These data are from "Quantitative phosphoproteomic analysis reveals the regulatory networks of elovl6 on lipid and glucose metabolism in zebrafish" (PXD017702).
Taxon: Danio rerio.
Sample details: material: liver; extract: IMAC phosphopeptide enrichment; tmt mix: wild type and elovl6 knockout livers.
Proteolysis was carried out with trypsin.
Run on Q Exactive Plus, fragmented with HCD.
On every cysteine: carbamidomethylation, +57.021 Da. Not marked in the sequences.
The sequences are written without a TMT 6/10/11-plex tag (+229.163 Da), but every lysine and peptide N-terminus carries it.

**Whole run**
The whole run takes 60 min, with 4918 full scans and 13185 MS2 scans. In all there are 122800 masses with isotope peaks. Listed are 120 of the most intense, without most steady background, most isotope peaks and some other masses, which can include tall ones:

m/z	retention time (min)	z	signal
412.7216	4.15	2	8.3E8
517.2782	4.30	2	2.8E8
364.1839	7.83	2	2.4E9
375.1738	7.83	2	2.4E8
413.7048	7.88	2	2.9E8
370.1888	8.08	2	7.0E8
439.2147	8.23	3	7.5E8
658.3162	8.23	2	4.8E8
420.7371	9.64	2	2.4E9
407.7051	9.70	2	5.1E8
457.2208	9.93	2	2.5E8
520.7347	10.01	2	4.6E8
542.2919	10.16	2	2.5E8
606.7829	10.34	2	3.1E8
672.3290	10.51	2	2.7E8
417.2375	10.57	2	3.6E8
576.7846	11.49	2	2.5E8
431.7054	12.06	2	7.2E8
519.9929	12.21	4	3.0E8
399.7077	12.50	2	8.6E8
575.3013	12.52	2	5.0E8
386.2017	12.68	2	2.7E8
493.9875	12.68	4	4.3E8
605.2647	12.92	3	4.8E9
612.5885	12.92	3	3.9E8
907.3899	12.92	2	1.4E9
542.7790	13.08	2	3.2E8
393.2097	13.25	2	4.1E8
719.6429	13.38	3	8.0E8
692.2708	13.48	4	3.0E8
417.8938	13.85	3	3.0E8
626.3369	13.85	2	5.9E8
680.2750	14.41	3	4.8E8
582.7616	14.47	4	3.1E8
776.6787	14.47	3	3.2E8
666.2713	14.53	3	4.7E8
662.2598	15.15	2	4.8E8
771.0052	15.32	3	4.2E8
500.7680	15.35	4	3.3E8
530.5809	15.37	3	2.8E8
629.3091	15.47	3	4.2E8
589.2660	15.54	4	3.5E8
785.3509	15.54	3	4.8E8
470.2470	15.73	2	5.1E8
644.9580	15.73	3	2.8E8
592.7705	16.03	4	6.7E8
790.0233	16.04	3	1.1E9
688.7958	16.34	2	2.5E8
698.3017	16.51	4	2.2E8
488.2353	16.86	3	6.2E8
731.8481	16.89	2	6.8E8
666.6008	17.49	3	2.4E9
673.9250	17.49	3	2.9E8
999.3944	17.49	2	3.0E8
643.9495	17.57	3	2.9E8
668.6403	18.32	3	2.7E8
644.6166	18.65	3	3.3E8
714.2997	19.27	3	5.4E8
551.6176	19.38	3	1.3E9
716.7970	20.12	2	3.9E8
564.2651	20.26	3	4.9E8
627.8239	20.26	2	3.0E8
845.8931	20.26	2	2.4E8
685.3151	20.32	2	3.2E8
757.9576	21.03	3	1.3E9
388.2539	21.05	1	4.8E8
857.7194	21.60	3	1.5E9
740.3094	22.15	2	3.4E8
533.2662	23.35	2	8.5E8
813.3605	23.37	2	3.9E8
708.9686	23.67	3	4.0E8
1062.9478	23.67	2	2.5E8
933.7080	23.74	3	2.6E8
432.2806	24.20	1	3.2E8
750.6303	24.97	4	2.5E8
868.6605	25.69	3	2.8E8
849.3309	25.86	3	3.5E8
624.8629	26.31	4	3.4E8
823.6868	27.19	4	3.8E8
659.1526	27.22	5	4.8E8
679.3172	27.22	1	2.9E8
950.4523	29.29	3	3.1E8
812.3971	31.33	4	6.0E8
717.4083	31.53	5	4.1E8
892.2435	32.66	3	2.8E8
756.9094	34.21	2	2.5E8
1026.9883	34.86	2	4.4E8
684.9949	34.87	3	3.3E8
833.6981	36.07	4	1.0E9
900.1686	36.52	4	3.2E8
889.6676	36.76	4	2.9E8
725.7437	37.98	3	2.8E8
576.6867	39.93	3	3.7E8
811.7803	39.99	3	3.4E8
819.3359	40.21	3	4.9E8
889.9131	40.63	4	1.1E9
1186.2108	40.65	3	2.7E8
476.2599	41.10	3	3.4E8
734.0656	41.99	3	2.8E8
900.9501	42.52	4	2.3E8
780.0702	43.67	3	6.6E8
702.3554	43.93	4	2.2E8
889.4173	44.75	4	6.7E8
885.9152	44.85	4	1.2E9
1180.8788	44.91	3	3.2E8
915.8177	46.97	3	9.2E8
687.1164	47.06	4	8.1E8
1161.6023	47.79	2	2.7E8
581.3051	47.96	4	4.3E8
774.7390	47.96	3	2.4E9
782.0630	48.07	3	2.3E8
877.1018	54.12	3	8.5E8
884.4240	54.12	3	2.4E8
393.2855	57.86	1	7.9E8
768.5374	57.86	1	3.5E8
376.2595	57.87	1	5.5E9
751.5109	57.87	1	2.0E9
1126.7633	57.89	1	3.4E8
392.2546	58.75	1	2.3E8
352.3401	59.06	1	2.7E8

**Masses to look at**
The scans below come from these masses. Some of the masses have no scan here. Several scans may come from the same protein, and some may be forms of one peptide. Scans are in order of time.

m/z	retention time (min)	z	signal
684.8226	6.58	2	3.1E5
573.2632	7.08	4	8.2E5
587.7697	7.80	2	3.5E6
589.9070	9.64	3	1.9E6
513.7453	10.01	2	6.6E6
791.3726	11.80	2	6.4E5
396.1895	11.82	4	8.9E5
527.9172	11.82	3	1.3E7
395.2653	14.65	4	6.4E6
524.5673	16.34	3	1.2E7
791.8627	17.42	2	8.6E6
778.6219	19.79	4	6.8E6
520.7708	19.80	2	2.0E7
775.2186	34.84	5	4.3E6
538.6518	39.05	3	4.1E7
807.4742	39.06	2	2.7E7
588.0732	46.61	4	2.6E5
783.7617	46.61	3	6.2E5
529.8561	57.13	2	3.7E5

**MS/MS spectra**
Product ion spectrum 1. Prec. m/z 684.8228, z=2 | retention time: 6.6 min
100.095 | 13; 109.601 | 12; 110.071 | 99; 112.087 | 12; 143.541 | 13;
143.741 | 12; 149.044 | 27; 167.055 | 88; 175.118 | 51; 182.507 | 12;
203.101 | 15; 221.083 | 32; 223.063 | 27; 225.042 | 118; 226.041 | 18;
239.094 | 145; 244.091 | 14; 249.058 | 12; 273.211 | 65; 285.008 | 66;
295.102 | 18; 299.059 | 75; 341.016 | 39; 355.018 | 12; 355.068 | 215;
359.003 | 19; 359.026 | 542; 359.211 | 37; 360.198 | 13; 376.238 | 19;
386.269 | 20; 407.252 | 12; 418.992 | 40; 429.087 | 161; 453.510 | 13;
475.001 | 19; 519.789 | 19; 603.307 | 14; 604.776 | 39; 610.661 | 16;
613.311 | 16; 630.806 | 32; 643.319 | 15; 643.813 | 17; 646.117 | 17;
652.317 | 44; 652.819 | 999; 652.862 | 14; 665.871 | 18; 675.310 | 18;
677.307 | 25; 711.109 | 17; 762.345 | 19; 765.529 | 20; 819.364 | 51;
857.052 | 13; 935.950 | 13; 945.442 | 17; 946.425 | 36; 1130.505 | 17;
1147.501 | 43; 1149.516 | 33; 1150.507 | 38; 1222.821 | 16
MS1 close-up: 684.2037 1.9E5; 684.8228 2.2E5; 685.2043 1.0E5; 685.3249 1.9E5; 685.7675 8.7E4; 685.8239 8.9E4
Interpreted peaks: p-CH4SO^2 (652.819), y1 (175.118), b1 (359.211), y9-CH4SO (946.425), y7 (762.345), y6 (675.310), b7-CH4SO (945.442), y3 (360.198), Imm-R-NH3 (112.087)
Assignment: ETM(ox)SSNNNAR
Conf.: probable, 90%
Competing matches: -
Source protein: Erbin isoform X1 (erbin, A0A8M2B233)

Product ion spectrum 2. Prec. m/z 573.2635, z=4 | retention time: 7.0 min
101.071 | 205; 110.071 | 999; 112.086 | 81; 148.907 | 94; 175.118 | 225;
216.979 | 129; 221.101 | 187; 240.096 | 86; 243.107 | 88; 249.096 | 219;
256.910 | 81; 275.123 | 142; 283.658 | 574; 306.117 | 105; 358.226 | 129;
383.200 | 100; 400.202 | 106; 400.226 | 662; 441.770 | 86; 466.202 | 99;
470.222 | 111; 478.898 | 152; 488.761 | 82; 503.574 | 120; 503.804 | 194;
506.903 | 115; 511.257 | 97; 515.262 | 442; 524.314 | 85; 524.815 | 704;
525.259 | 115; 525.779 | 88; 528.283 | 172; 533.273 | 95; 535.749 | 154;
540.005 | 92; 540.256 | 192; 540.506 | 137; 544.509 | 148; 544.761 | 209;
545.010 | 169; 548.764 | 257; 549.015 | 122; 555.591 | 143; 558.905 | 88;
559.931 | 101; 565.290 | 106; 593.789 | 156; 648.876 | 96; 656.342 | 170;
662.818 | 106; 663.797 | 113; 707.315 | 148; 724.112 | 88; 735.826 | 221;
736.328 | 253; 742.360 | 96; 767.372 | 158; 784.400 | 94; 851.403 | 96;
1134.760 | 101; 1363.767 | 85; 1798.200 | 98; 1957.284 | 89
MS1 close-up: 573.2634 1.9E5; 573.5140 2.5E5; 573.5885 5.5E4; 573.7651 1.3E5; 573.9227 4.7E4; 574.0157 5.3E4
Interpreted peaks: Imm-H (110.071), y3 (400.226), b3-H3PO4 (515.262), p-H3PO4^4 (548.764), y1 (175.118), Imm-Q (101.071), y4 (528.283), y5 (656.342), y6-NH3 (767.372), y9^2 (593.789), p-H3PO4^4 M+1 (549.015), y8^2 (525.259), y13^3 (559.931), y3-NH3 (383.200), y4-NH3 (511.257), y6 (784.400), Imm-R-NH3 (112.086)
Assignment: ESS(ph)PEQHHHQQQQPQR
Conf.: likely, 75%
Competing matches: ES(ph)SPEQHHHQQQQPQR (unlikely, 25%)
Source protein: Desmin (desma, F1R8W3)

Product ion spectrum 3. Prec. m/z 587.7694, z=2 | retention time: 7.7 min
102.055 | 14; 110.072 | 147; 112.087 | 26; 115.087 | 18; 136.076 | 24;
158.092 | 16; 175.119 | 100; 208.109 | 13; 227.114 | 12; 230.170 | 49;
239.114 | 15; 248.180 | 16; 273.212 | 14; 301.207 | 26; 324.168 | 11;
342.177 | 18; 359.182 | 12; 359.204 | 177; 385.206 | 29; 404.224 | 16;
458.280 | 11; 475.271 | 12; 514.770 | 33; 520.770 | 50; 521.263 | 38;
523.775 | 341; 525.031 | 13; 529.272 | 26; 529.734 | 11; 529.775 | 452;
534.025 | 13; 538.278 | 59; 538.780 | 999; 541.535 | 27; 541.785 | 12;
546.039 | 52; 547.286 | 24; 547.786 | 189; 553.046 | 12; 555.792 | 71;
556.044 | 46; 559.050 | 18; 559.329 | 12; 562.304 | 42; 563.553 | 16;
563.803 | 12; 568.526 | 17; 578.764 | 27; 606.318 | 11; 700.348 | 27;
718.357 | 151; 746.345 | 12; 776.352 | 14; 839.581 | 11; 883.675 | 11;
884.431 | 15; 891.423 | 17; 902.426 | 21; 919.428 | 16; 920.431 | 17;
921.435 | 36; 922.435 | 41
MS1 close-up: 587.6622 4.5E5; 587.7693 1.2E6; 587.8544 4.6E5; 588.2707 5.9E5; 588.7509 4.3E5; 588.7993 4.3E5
Interpreted peaks: p-H3PO4^2 (538.780), y3 (359.204), b6-H3PO4 (718.357), y1 (175.119), cleaved tag (230.170), b4 (562.304), p-H2O^2 (578.764), b1 (301.207), Imm-R-NH3 (112.087), y3-NH3 (342.177), y1-NH3 (158.092), y8-H3PO4 (776.352), a1 (273.212), b3 (475.271)
Assignment: ASSSSS(ph)PSR
Conf.: possible, 55%
Competing matches: ASSSS(ph)SPSR (unlikely, 5%)
Source protein: F-box only protein 42 isoform X1 (fbxo42, A0AC58IDV4), if the peptide is right

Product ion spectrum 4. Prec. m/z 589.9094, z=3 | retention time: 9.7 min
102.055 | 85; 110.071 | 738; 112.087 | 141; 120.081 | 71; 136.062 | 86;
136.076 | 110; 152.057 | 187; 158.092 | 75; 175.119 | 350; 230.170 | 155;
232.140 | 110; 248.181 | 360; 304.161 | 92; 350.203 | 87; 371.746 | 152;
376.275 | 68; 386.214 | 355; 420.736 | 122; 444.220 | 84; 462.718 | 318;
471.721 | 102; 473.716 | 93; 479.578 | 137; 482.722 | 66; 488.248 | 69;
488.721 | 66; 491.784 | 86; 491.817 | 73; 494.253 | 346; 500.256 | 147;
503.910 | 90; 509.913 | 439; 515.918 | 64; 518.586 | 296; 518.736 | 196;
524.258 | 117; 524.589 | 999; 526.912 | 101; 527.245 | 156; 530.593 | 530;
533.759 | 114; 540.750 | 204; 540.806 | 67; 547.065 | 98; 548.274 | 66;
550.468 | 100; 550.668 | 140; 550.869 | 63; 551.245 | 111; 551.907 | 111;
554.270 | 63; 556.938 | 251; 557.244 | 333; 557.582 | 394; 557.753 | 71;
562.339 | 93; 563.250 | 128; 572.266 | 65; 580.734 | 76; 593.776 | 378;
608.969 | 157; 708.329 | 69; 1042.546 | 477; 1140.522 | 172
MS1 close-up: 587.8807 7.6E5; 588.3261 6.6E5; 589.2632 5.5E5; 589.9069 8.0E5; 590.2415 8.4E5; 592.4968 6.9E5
Interpreted peaks: none
Assignment: not identified

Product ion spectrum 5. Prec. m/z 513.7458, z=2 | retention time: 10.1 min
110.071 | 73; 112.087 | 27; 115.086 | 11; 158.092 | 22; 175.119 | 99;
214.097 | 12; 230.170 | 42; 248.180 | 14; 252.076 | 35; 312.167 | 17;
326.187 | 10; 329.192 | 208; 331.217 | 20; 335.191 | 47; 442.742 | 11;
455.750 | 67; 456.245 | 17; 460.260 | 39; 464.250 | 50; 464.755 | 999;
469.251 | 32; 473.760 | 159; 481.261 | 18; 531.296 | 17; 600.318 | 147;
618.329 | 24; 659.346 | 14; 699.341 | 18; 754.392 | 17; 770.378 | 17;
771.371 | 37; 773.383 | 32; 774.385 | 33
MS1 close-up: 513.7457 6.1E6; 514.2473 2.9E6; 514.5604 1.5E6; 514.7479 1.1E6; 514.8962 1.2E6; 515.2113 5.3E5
Interpreted peaks: p-H3PO4^2 (464.755), y3 (329.192), b4-H3PO4 (600.318), y1 (175.119), cleaved tag (230.170), b2 (460.260), y5-H3PO4 (469.251), Imm-R-NH3 (112.087), y1-NH3 (158.092), b1 (331.217), b3 (531.296), y3-NH3 (312.167), b6-H3PO4 (754.392)
Assignment: TEAS(ph)PGR
Conf.: likely, 70%
Competing matches: -
Source protein: Arginine/serine-rich protein 1 (rsrp1, Q1ECZ9), if the peptide is right

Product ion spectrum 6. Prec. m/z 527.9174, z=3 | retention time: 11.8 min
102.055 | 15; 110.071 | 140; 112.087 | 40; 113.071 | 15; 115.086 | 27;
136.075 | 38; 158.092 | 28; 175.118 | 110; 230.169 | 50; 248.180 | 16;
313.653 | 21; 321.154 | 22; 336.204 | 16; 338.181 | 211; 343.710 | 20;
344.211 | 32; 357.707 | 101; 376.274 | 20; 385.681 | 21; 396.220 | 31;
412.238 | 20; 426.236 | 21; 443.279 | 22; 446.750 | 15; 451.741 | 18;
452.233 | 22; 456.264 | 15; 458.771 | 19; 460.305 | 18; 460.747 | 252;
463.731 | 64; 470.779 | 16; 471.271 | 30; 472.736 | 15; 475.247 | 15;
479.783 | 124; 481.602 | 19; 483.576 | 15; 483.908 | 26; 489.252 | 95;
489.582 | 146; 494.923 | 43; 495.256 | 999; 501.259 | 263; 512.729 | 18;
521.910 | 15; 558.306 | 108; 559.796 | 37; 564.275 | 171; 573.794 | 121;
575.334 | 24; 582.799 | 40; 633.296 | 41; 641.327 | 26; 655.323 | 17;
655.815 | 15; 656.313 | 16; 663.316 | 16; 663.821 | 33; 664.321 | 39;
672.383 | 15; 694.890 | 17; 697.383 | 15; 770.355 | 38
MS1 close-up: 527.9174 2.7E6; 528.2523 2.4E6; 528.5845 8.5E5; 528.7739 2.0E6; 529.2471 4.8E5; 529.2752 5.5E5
Interpreted peaks: p-H3PO4^3 (495.256), b6-H3PO4^2 (460.747), y2 (338.181), y4 (564.275), Imm-H (110.071), b8-H3PO4^2 (573.794), y1 (175.118), b3 (558.306), b4^2 (357.707), y7-H3PO4^2 (463.731), cleaved tag (230.169), y5-H3PO4 (633.296), Imm-R-NH3 (112.087), y6-H3PO4 (770.355), Imm-Y (136.075), b1 (344.211), y1-NH3 (158.092), y2-NH3 (321.154), b2 (443.279), b5^2 (426.236), y6-H3PO4^2 (385.681), b9-H3PO4^2 (655.323), b4-NH3 (697.383), p-H2O^3 (521.910), Imm-E (102.055)
Assignment: NVDRHS(ph)PEYR
Conf.: confident, 99%
Competing matches: -
Source protein: CCAAT/enhancer-binding protein (cebpd, Q8UVY9)

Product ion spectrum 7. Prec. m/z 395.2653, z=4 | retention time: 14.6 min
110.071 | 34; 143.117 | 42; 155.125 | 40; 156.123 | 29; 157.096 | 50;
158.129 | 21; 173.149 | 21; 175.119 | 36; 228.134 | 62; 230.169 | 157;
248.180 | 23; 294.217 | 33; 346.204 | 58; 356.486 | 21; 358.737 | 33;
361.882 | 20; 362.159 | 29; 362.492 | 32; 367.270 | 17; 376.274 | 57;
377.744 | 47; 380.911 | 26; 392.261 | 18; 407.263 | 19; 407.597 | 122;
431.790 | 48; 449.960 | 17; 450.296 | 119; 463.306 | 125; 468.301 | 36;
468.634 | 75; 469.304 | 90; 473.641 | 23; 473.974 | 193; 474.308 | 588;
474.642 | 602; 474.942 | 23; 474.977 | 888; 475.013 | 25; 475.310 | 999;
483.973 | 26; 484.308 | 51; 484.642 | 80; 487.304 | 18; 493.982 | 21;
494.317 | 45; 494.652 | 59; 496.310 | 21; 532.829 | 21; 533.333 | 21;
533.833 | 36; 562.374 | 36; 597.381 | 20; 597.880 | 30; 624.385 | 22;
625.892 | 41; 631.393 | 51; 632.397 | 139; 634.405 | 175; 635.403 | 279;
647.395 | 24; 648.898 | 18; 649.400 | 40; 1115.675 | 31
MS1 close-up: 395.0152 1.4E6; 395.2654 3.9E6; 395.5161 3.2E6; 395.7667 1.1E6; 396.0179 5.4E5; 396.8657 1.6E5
Interpreted peaks: none
Assignment: unidentified

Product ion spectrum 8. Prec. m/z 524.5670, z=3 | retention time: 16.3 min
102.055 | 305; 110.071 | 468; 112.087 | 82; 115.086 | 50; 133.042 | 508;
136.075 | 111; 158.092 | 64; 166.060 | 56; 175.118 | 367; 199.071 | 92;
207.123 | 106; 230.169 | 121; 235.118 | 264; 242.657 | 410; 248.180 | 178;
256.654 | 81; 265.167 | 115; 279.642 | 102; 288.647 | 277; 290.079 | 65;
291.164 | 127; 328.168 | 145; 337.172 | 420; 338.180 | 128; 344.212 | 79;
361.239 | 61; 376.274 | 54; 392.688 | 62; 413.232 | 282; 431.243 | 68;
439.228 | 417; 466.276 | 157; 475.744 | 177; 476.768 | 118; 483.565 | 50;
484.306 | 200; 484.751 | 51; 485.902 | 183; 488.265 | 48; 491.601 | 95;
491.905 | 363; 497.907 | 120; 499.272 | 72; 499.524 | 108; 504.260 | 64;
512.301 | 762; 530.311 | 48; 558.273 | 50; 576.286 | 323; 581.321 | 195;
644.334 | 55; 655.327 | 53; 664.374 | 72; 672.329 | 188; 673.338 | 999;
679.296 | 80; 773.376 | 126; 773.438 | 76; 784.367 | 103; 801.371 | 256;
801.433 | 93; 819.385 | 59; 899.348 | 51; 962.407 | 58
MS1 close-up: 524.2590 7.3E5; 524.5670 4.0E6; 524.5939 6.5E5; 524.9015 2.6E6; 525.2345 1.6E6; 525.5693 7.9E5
Interpreted peaks: y5 (673.338), b4-H3PO4 (512.301), Imm-C(cam) (133.042), Imm-H (110.071), y5^2 (337.172), y3 (439.228), y1 (175.118), p-H3PO4^3 (491.905), y4 (576.286), Imm-E (102.055), b3-H3PO4 (413.232), y4^2 (288.647), int. PH (235.118), b6-H3PO4 (801.371), b5-H3PO4 (672.329), y5-H2O^2 (328.168), y2 (338.180), cleaved tag (230.169), Imm-Y (136.075), int. PH-CO (207.123), y6-H2O (784.367), y4-H2O^2 (279.642), Imm-R-NH3 (112.087), b2 (344.212), int. CE (290.079), y1-NH3 (158.092), y6-H2O^2 (392.688), y7 (962.407), y5-H2O (655.327), b6 (899.348), y4-H2O (558.273)
Assignment: GGS(ph)VCEPHTYR
Conf.: confident, 99%
Competing matches: -
Source protein: DENN domain-containing protein 1B isoform X1 (dennd1c, A0A8M2BFQ0)

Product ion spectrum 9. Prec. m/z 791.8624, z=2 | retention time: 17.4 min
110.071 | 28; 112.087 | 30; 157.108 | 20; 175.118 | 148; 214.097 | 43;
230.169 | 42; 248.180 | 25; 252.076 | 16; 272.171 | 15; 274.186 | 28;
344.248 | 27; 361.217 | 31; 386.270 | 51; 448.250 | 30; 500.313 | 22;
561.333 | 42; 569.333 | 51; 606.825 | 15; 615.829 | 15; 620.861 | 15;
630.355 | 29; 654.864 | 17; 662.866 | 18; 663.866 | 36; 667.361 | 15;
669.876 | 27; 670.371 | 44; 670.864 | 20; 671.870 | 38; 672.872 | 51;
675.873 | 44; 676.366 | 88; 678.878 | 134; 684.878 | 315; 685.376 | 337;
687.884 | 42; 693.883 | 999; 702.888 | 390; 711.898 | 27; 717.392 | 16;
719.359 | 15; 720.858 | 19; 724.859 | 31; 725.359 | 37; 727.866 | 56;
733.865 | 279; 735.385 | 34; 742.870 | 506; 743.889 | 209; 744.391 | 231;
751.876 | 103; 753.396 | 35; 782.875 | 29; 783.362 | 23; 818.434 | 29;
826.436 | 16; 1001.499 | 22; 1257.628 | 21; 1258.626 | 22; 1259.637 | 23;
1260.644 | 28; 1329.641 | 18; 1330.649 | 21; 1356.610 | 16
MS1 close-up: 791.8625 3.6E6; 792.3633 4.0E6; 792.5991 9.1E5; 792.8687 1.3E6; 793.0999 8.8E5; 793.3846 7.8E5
Interpreted peaks: p-H3PO4^2 (742.870), y1 (175.118), b3-H3PO4 (569.333), b1 (386.270), cleaved tag (230.169), y5 (561.333), y3 (361.217), y4 (448.250), Imm-R-NH3 (112.087), y8-H3PO4 (818.434), y6-H3PO4 (630.355), y2 (274.186), b2 (500.313), y1-H2O (157.108), y7-H3PO4 (717.392)
Assignment: RNS(ph)TSS(ph)LSSVR
Conf.: probable, 85%
Competing matches: RNS(ph)TS(ph)SLSSVR (unlikely, 10%)
Source protein: Protein EFR3 homolog A isoform X1 (efr3a, A0AC58GJ42)

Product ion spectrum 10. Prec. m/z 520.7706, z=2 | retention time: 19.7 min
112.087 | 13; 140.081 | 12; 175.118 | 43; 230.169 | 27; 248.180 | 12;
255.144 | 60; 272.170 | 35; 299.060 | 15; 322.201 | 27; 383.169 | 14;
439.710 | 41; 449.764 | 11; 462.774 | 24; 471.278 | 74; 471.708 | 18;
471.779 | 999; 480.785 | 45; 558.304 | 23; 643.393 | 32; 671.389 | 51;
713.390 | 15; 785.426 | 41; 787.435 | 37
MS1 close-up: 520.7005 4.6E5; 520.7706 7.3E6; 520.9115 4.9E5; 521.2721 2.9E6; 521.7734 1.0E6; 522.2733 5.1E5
Interpreted peaks: p-H3PO4^2 (471.779), b3-H3PO4 (471.278), y2-NH3 (255.144), b5-H3PO4 (671.389), y1 (175.118), y2 (272.170), cleaved tag (230.169), b4-H3PO4 (558.304), Imm-R-NH3 (112.087)
Assignment: S(ph)TASIPR
Conf.: likely, 70%
Competing matches: ST(ph)ASIPR (unlikely, 20%); STAS(ph)IPR (unlikely, 10%)
Source protein: Caveolae-associated protein 2a isoform X1 (cavin2a, A0AC58GDR8)

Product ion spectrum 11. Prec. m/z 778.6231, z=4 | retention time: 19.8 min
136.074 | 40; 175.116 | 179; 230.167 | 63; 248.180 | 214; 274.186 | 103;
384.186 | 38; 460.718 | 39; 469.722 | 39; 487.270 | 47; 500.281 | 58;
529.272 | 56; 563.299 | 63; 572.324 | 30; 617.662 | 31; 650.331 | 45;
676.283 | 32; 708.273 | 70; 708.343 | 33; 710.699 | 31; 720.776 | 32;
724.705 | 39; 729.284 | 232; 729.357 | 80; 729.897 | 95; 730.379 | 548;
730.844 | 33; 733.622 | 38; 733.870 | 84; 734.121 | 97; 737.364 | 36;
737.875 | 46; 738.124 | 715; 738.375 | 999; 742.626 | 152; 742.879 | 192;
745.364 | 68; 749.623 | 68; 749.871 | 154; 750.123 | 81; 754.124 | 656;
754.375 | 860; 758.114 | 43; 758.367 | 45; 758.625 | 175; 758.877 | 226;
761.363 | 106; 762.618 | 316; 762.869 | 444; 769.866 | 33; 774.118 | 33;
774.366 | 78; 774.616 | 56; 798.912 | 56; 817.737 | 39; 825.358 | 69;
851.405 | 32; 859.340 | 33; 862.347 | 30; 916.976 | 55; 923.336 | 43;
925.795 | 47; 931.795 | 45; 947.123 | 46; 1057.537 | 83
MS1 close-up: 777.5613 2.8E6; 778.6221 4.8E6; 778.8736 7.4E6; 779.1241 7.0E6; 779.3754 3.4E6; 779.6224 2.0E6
Interpreted peaks: p-H3PO4^4 M+1 (754.375), p-H3PO4^4 (754.124), y20^3 (730.379), p-CH4SO^4 M+1 (762.869), p-CH4SO^4 (762.618), y1 (175.116), y9 (1057.537), p-NH3^4 (774.366), b5-H3PO4 (825.358), cleaved tag (230.167), b3-H3PO4 (563.299), y4 (500.281), y14^2 (798.912), y9^2 (529.272), p-NH3^4 M+1 (774.616), y16-NH3^2 (916.976), b5 (923.336), Imm-Y (136.074), y22^3 (817.737), y3-NH3 (384.186), p-H2O^4 (774.118), b5-CH4SO (859.340)
Assignment: TYS(ph)M(ox)DGPNAPRPQSARPPPHEVPER
Conf.: likely, 70%
Competing matches: T(ph)YSM(ox)DGPNAPRPQSARPPPHEVPER (unlikely, 20%)
Source protein: Erbin isoform X1 (erbin, A0A8M2B233)

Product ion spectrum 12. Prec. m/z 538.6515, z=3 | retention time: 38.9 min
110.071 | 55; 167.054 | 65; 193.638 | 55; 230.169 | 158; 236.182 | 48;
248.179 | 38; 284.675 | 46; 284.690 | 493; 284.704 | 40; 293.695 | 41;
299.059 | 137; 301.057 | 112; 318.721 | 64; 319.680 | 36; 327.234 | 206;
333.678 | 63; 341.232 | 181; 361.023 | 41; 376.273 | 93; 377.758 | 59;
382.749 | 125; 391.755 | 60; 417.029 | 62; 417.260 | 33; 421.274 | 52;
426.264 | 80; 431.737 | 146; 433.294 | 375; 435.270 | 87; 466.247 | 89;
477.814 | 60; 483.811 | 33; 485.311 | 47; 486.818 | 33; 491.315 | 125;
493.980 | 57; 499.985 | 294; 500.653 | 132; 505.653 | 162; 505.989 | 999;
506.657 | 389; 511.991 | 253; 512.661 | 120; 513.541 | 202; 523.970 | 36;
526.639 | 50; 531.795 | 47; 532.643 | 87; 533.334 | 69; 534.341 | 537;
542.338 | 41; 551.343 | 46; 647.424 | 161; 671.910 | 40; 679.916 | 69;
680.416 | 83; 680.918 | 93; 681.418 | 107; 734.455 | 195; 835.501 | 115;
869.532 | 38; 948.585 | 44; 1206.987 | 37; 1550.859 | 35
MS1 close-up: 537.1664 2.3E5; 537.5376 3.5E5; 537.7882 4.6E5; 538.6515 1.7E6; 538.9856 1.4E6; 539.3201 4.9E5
Interpreted peaks: p-H3PO4^3 (505.989), y3 (534.341), b3-H3PO4^2 (284.690), y2 (433.294), y5 (734.455), b4-H3PO4^2 (341.232), y4 (647.424), cleaved tag (230.169), b5-H2O^2 (431.737), y6 (835.501), y1 (376.273), b6-H3PO4^2 (435.270), p-H2O^3 (532.643), b3^2 (333.678), b5-H3PO4^2 (391.755), b1^2 (193.638), b7-H2O^2 (531.795), y7 (948.585), b8-H3PO4^2 (542.338), b6-H3PO4 (869.532)
Assignment: RIS(ph)ITSLTGK
Conf.: confident, 99%
Competing matches: -
Source protein: DENN domain-containing protein 5B (dennd5b, Q6NXD8)

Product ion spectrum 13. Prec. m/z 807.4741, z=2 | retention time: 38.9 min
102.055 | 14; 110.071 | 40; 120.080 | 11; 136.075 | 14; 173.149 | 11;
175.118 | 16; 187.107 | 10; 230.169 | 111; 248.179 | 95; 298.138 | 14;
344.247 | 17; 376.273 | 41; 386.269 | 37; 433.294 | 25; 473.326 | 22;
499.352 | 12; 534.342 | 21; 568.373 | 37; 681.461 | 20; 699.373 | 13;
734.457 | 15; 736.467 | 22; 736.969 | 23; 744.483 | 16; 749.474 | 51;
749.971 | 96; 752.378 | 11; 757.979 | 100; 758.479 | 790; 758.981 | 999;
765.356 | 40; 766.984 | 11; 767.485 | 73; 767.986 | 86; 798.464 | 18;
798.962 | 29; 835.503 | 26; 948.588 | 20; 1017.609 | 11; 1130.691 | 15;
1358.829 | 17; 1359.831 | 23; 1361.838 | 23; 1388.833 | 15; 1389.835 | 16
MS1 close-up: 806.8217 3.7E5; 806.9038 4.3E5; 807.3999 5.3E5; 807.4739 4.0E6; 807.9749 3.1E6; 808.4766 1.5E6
The same neutral mass as scan 12, at another charge and at about the same time. Shared peaks include scan 12's y1, y2, y3, y5, y6 and y7.
Interpreted peaks: p-H3PO4^2 M+1 (758.981), p-H3PO4^2 (758.479), cleaved tag (230.169), y1 (376.273), b1 (386.269), b3-H3PO4 (568.373), p-NH3^2 (798.962), y6 (835.503), y2 (433.294), y3 (534.342), y7 (948.588), b4-H3PO4 (681.461), p-H2O^2 (798.464), y5 (734.457), y9-H3PO4 (1130.691), b2 (499.352), y8-H3PO4 (1017.609)
Assignment: RIS(ph)ITSLTGK
Conf.: confident, 99%
Competing matches: -
Source protein: DENN domain-containing protein 5B (dennd5b, Q6NXD8)

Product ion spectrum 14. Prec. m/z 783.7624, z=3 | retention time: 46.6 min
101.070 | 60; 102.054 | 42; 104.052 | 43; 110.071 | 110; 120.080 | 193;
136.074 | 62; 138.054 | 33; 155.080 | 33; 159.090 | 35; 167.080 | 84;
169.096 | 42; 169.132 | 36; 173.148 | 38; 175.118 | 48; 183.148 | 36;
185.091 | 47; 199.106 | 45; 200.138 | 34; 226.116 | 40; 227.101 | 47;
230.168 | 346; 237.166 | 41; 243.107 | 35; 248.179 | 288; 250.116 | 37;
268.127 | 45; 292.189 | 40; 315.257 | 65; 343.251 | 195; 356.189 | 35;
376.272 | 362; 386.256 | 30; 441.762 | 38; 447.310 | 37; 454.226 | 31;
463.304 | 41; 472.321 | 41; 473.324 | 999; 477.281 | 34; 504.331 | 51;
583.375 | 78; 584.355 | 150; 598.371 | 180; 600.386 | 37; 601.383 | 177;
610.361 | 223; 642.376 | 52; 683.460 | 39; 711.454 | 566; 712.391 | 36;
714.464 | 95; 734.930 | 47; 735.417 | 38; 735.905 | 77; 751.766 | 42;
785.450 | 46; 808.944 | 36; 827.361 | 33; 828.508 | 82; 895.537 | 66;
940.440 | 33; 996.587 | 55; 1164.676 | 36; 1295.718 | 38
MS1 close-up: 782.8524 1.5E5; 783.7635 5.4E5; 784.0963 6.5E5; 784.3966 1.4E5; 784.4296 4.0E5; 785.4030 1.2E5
Interpreted peaks: y2 (473.324), b5 (711.454), y1 (376.272), cleaved tag (230.168), b1 (343.251), b4 (598.371), y3 (601.383), y3-NH3 (584.355), y4 (714.464), int. PS-H2O (167.080), y5 (828.508), y3-H2O (583.375), b7 (895.537), a1 (315.257), Imm-Q (101.070), b8 (996.587), int. PS (185.091), Imm-M (104.052), y2^2 (237.166), int. QP (226.116), a5 (683.460), b11-H3PO4 (1295.718), b10-H3PO4 (1164.676), int. QNI (356.189), int. QN (243.107)
Assignment: LPSALPSTVS(ph)MQNIQPK
Conf.: probable, 95%
Competing matches: -
Source protein: Sodium/hydrogen exchanger 1 (slc9a1a, A0AC58HI64)

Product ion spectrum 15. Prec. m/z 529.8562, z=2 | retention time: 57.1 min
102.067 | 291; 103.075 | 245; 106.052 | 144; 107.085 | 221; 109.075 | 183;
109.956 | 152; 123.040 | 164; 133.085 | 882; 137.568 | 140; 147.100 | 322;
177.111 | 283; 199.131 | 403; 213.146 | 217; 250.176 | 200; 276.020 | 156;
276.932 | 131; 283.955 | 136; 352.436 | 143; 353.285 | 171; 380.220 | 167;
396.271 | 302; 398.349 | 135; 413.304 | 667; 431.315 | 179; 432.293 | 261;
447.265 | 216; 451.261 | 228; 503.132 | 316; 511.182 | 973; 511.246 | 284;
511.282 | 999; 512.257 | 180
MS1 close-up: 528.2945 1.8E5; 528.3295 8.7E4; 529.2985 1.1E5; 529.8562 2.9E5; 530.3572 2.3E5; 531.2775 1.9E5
Interpreted peaks: none
Assignment: no peptide assigned

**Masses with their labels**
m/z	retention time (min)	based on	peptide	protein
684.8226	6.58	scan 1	ETM(ox)SSNNNAR	erbin
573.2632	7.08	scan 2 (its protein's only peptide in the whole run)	ESS(ph)PEQHHHQQQQPQR (site uncertain)	desma (rests on one peptide)
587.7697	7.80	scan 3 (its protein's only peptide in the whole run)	ASSSSS(ph)PSR (uncertain)	fbxo42, if the peptide is right (rests on one peptide)
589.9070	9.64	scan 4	unknown	-
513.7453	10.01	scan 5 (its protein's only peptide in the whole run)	TEAS(ph)PGR (uncertain)	rsrp1, if the peptide is right (rests on one peptide)
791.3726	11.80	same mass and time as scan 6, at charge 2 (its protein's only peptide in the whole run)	NVDRHS(ph)PEYR	cebpd (rests on one peptide)
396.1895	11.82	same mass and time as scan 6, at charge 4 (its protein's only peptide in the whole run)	NVDRHS(ph)PEYR	cebpd (rests on one peptide)
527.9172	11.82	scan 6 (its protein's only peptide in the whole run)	NVDRHS(ph)PEYR	cebpd (rests on one peptide)
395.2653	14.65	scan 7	unknown	-
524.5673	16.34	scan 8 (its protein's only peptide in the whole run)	GGS(ph)VCEPHTYR	dennd1c (rests on one peptide)
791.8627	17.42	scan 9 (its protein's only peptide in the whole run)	RNS(ph)TSS(ph)LSSVR (site uncertain)	efr3a (rests on one peptide)
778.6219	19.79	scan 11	TYS(ph)M(ox)DGPNAPRPQSARPPPHEVPER (site uncertain)	erbin
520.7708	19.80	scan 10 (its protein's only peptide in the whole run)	S(ph)TASIPR (site uncertain)	cavin2a (rests on one peptide)
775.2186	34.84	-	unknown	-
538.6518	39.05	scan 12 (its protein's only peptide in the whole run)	RIS(ph)ITSLTGK	dennd5b (rests on one peptide)
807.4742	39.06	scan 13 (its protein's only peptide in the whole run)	RIS(ph)ITSLTGK	dennd5b (rests on one peptide)
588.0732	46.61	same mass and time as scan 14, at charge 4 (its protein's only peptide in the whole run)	LPSALPSTVS(ph)MQNIQPK	slc9a1a (rests on one peptide)
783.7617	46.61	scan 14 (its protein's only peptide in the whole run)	LPSALPSTVS(ph)MQNIQPK	slc9a1a (rests on one peptide)
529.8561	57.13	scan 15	unknown	-

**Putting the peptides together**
- Scans 1 and 11: 2 peptides of Erbin isoform X1 (erbin, A0A8M2B233). These scans cover residues 807-816 and 1109-1133 of its 1392 residues.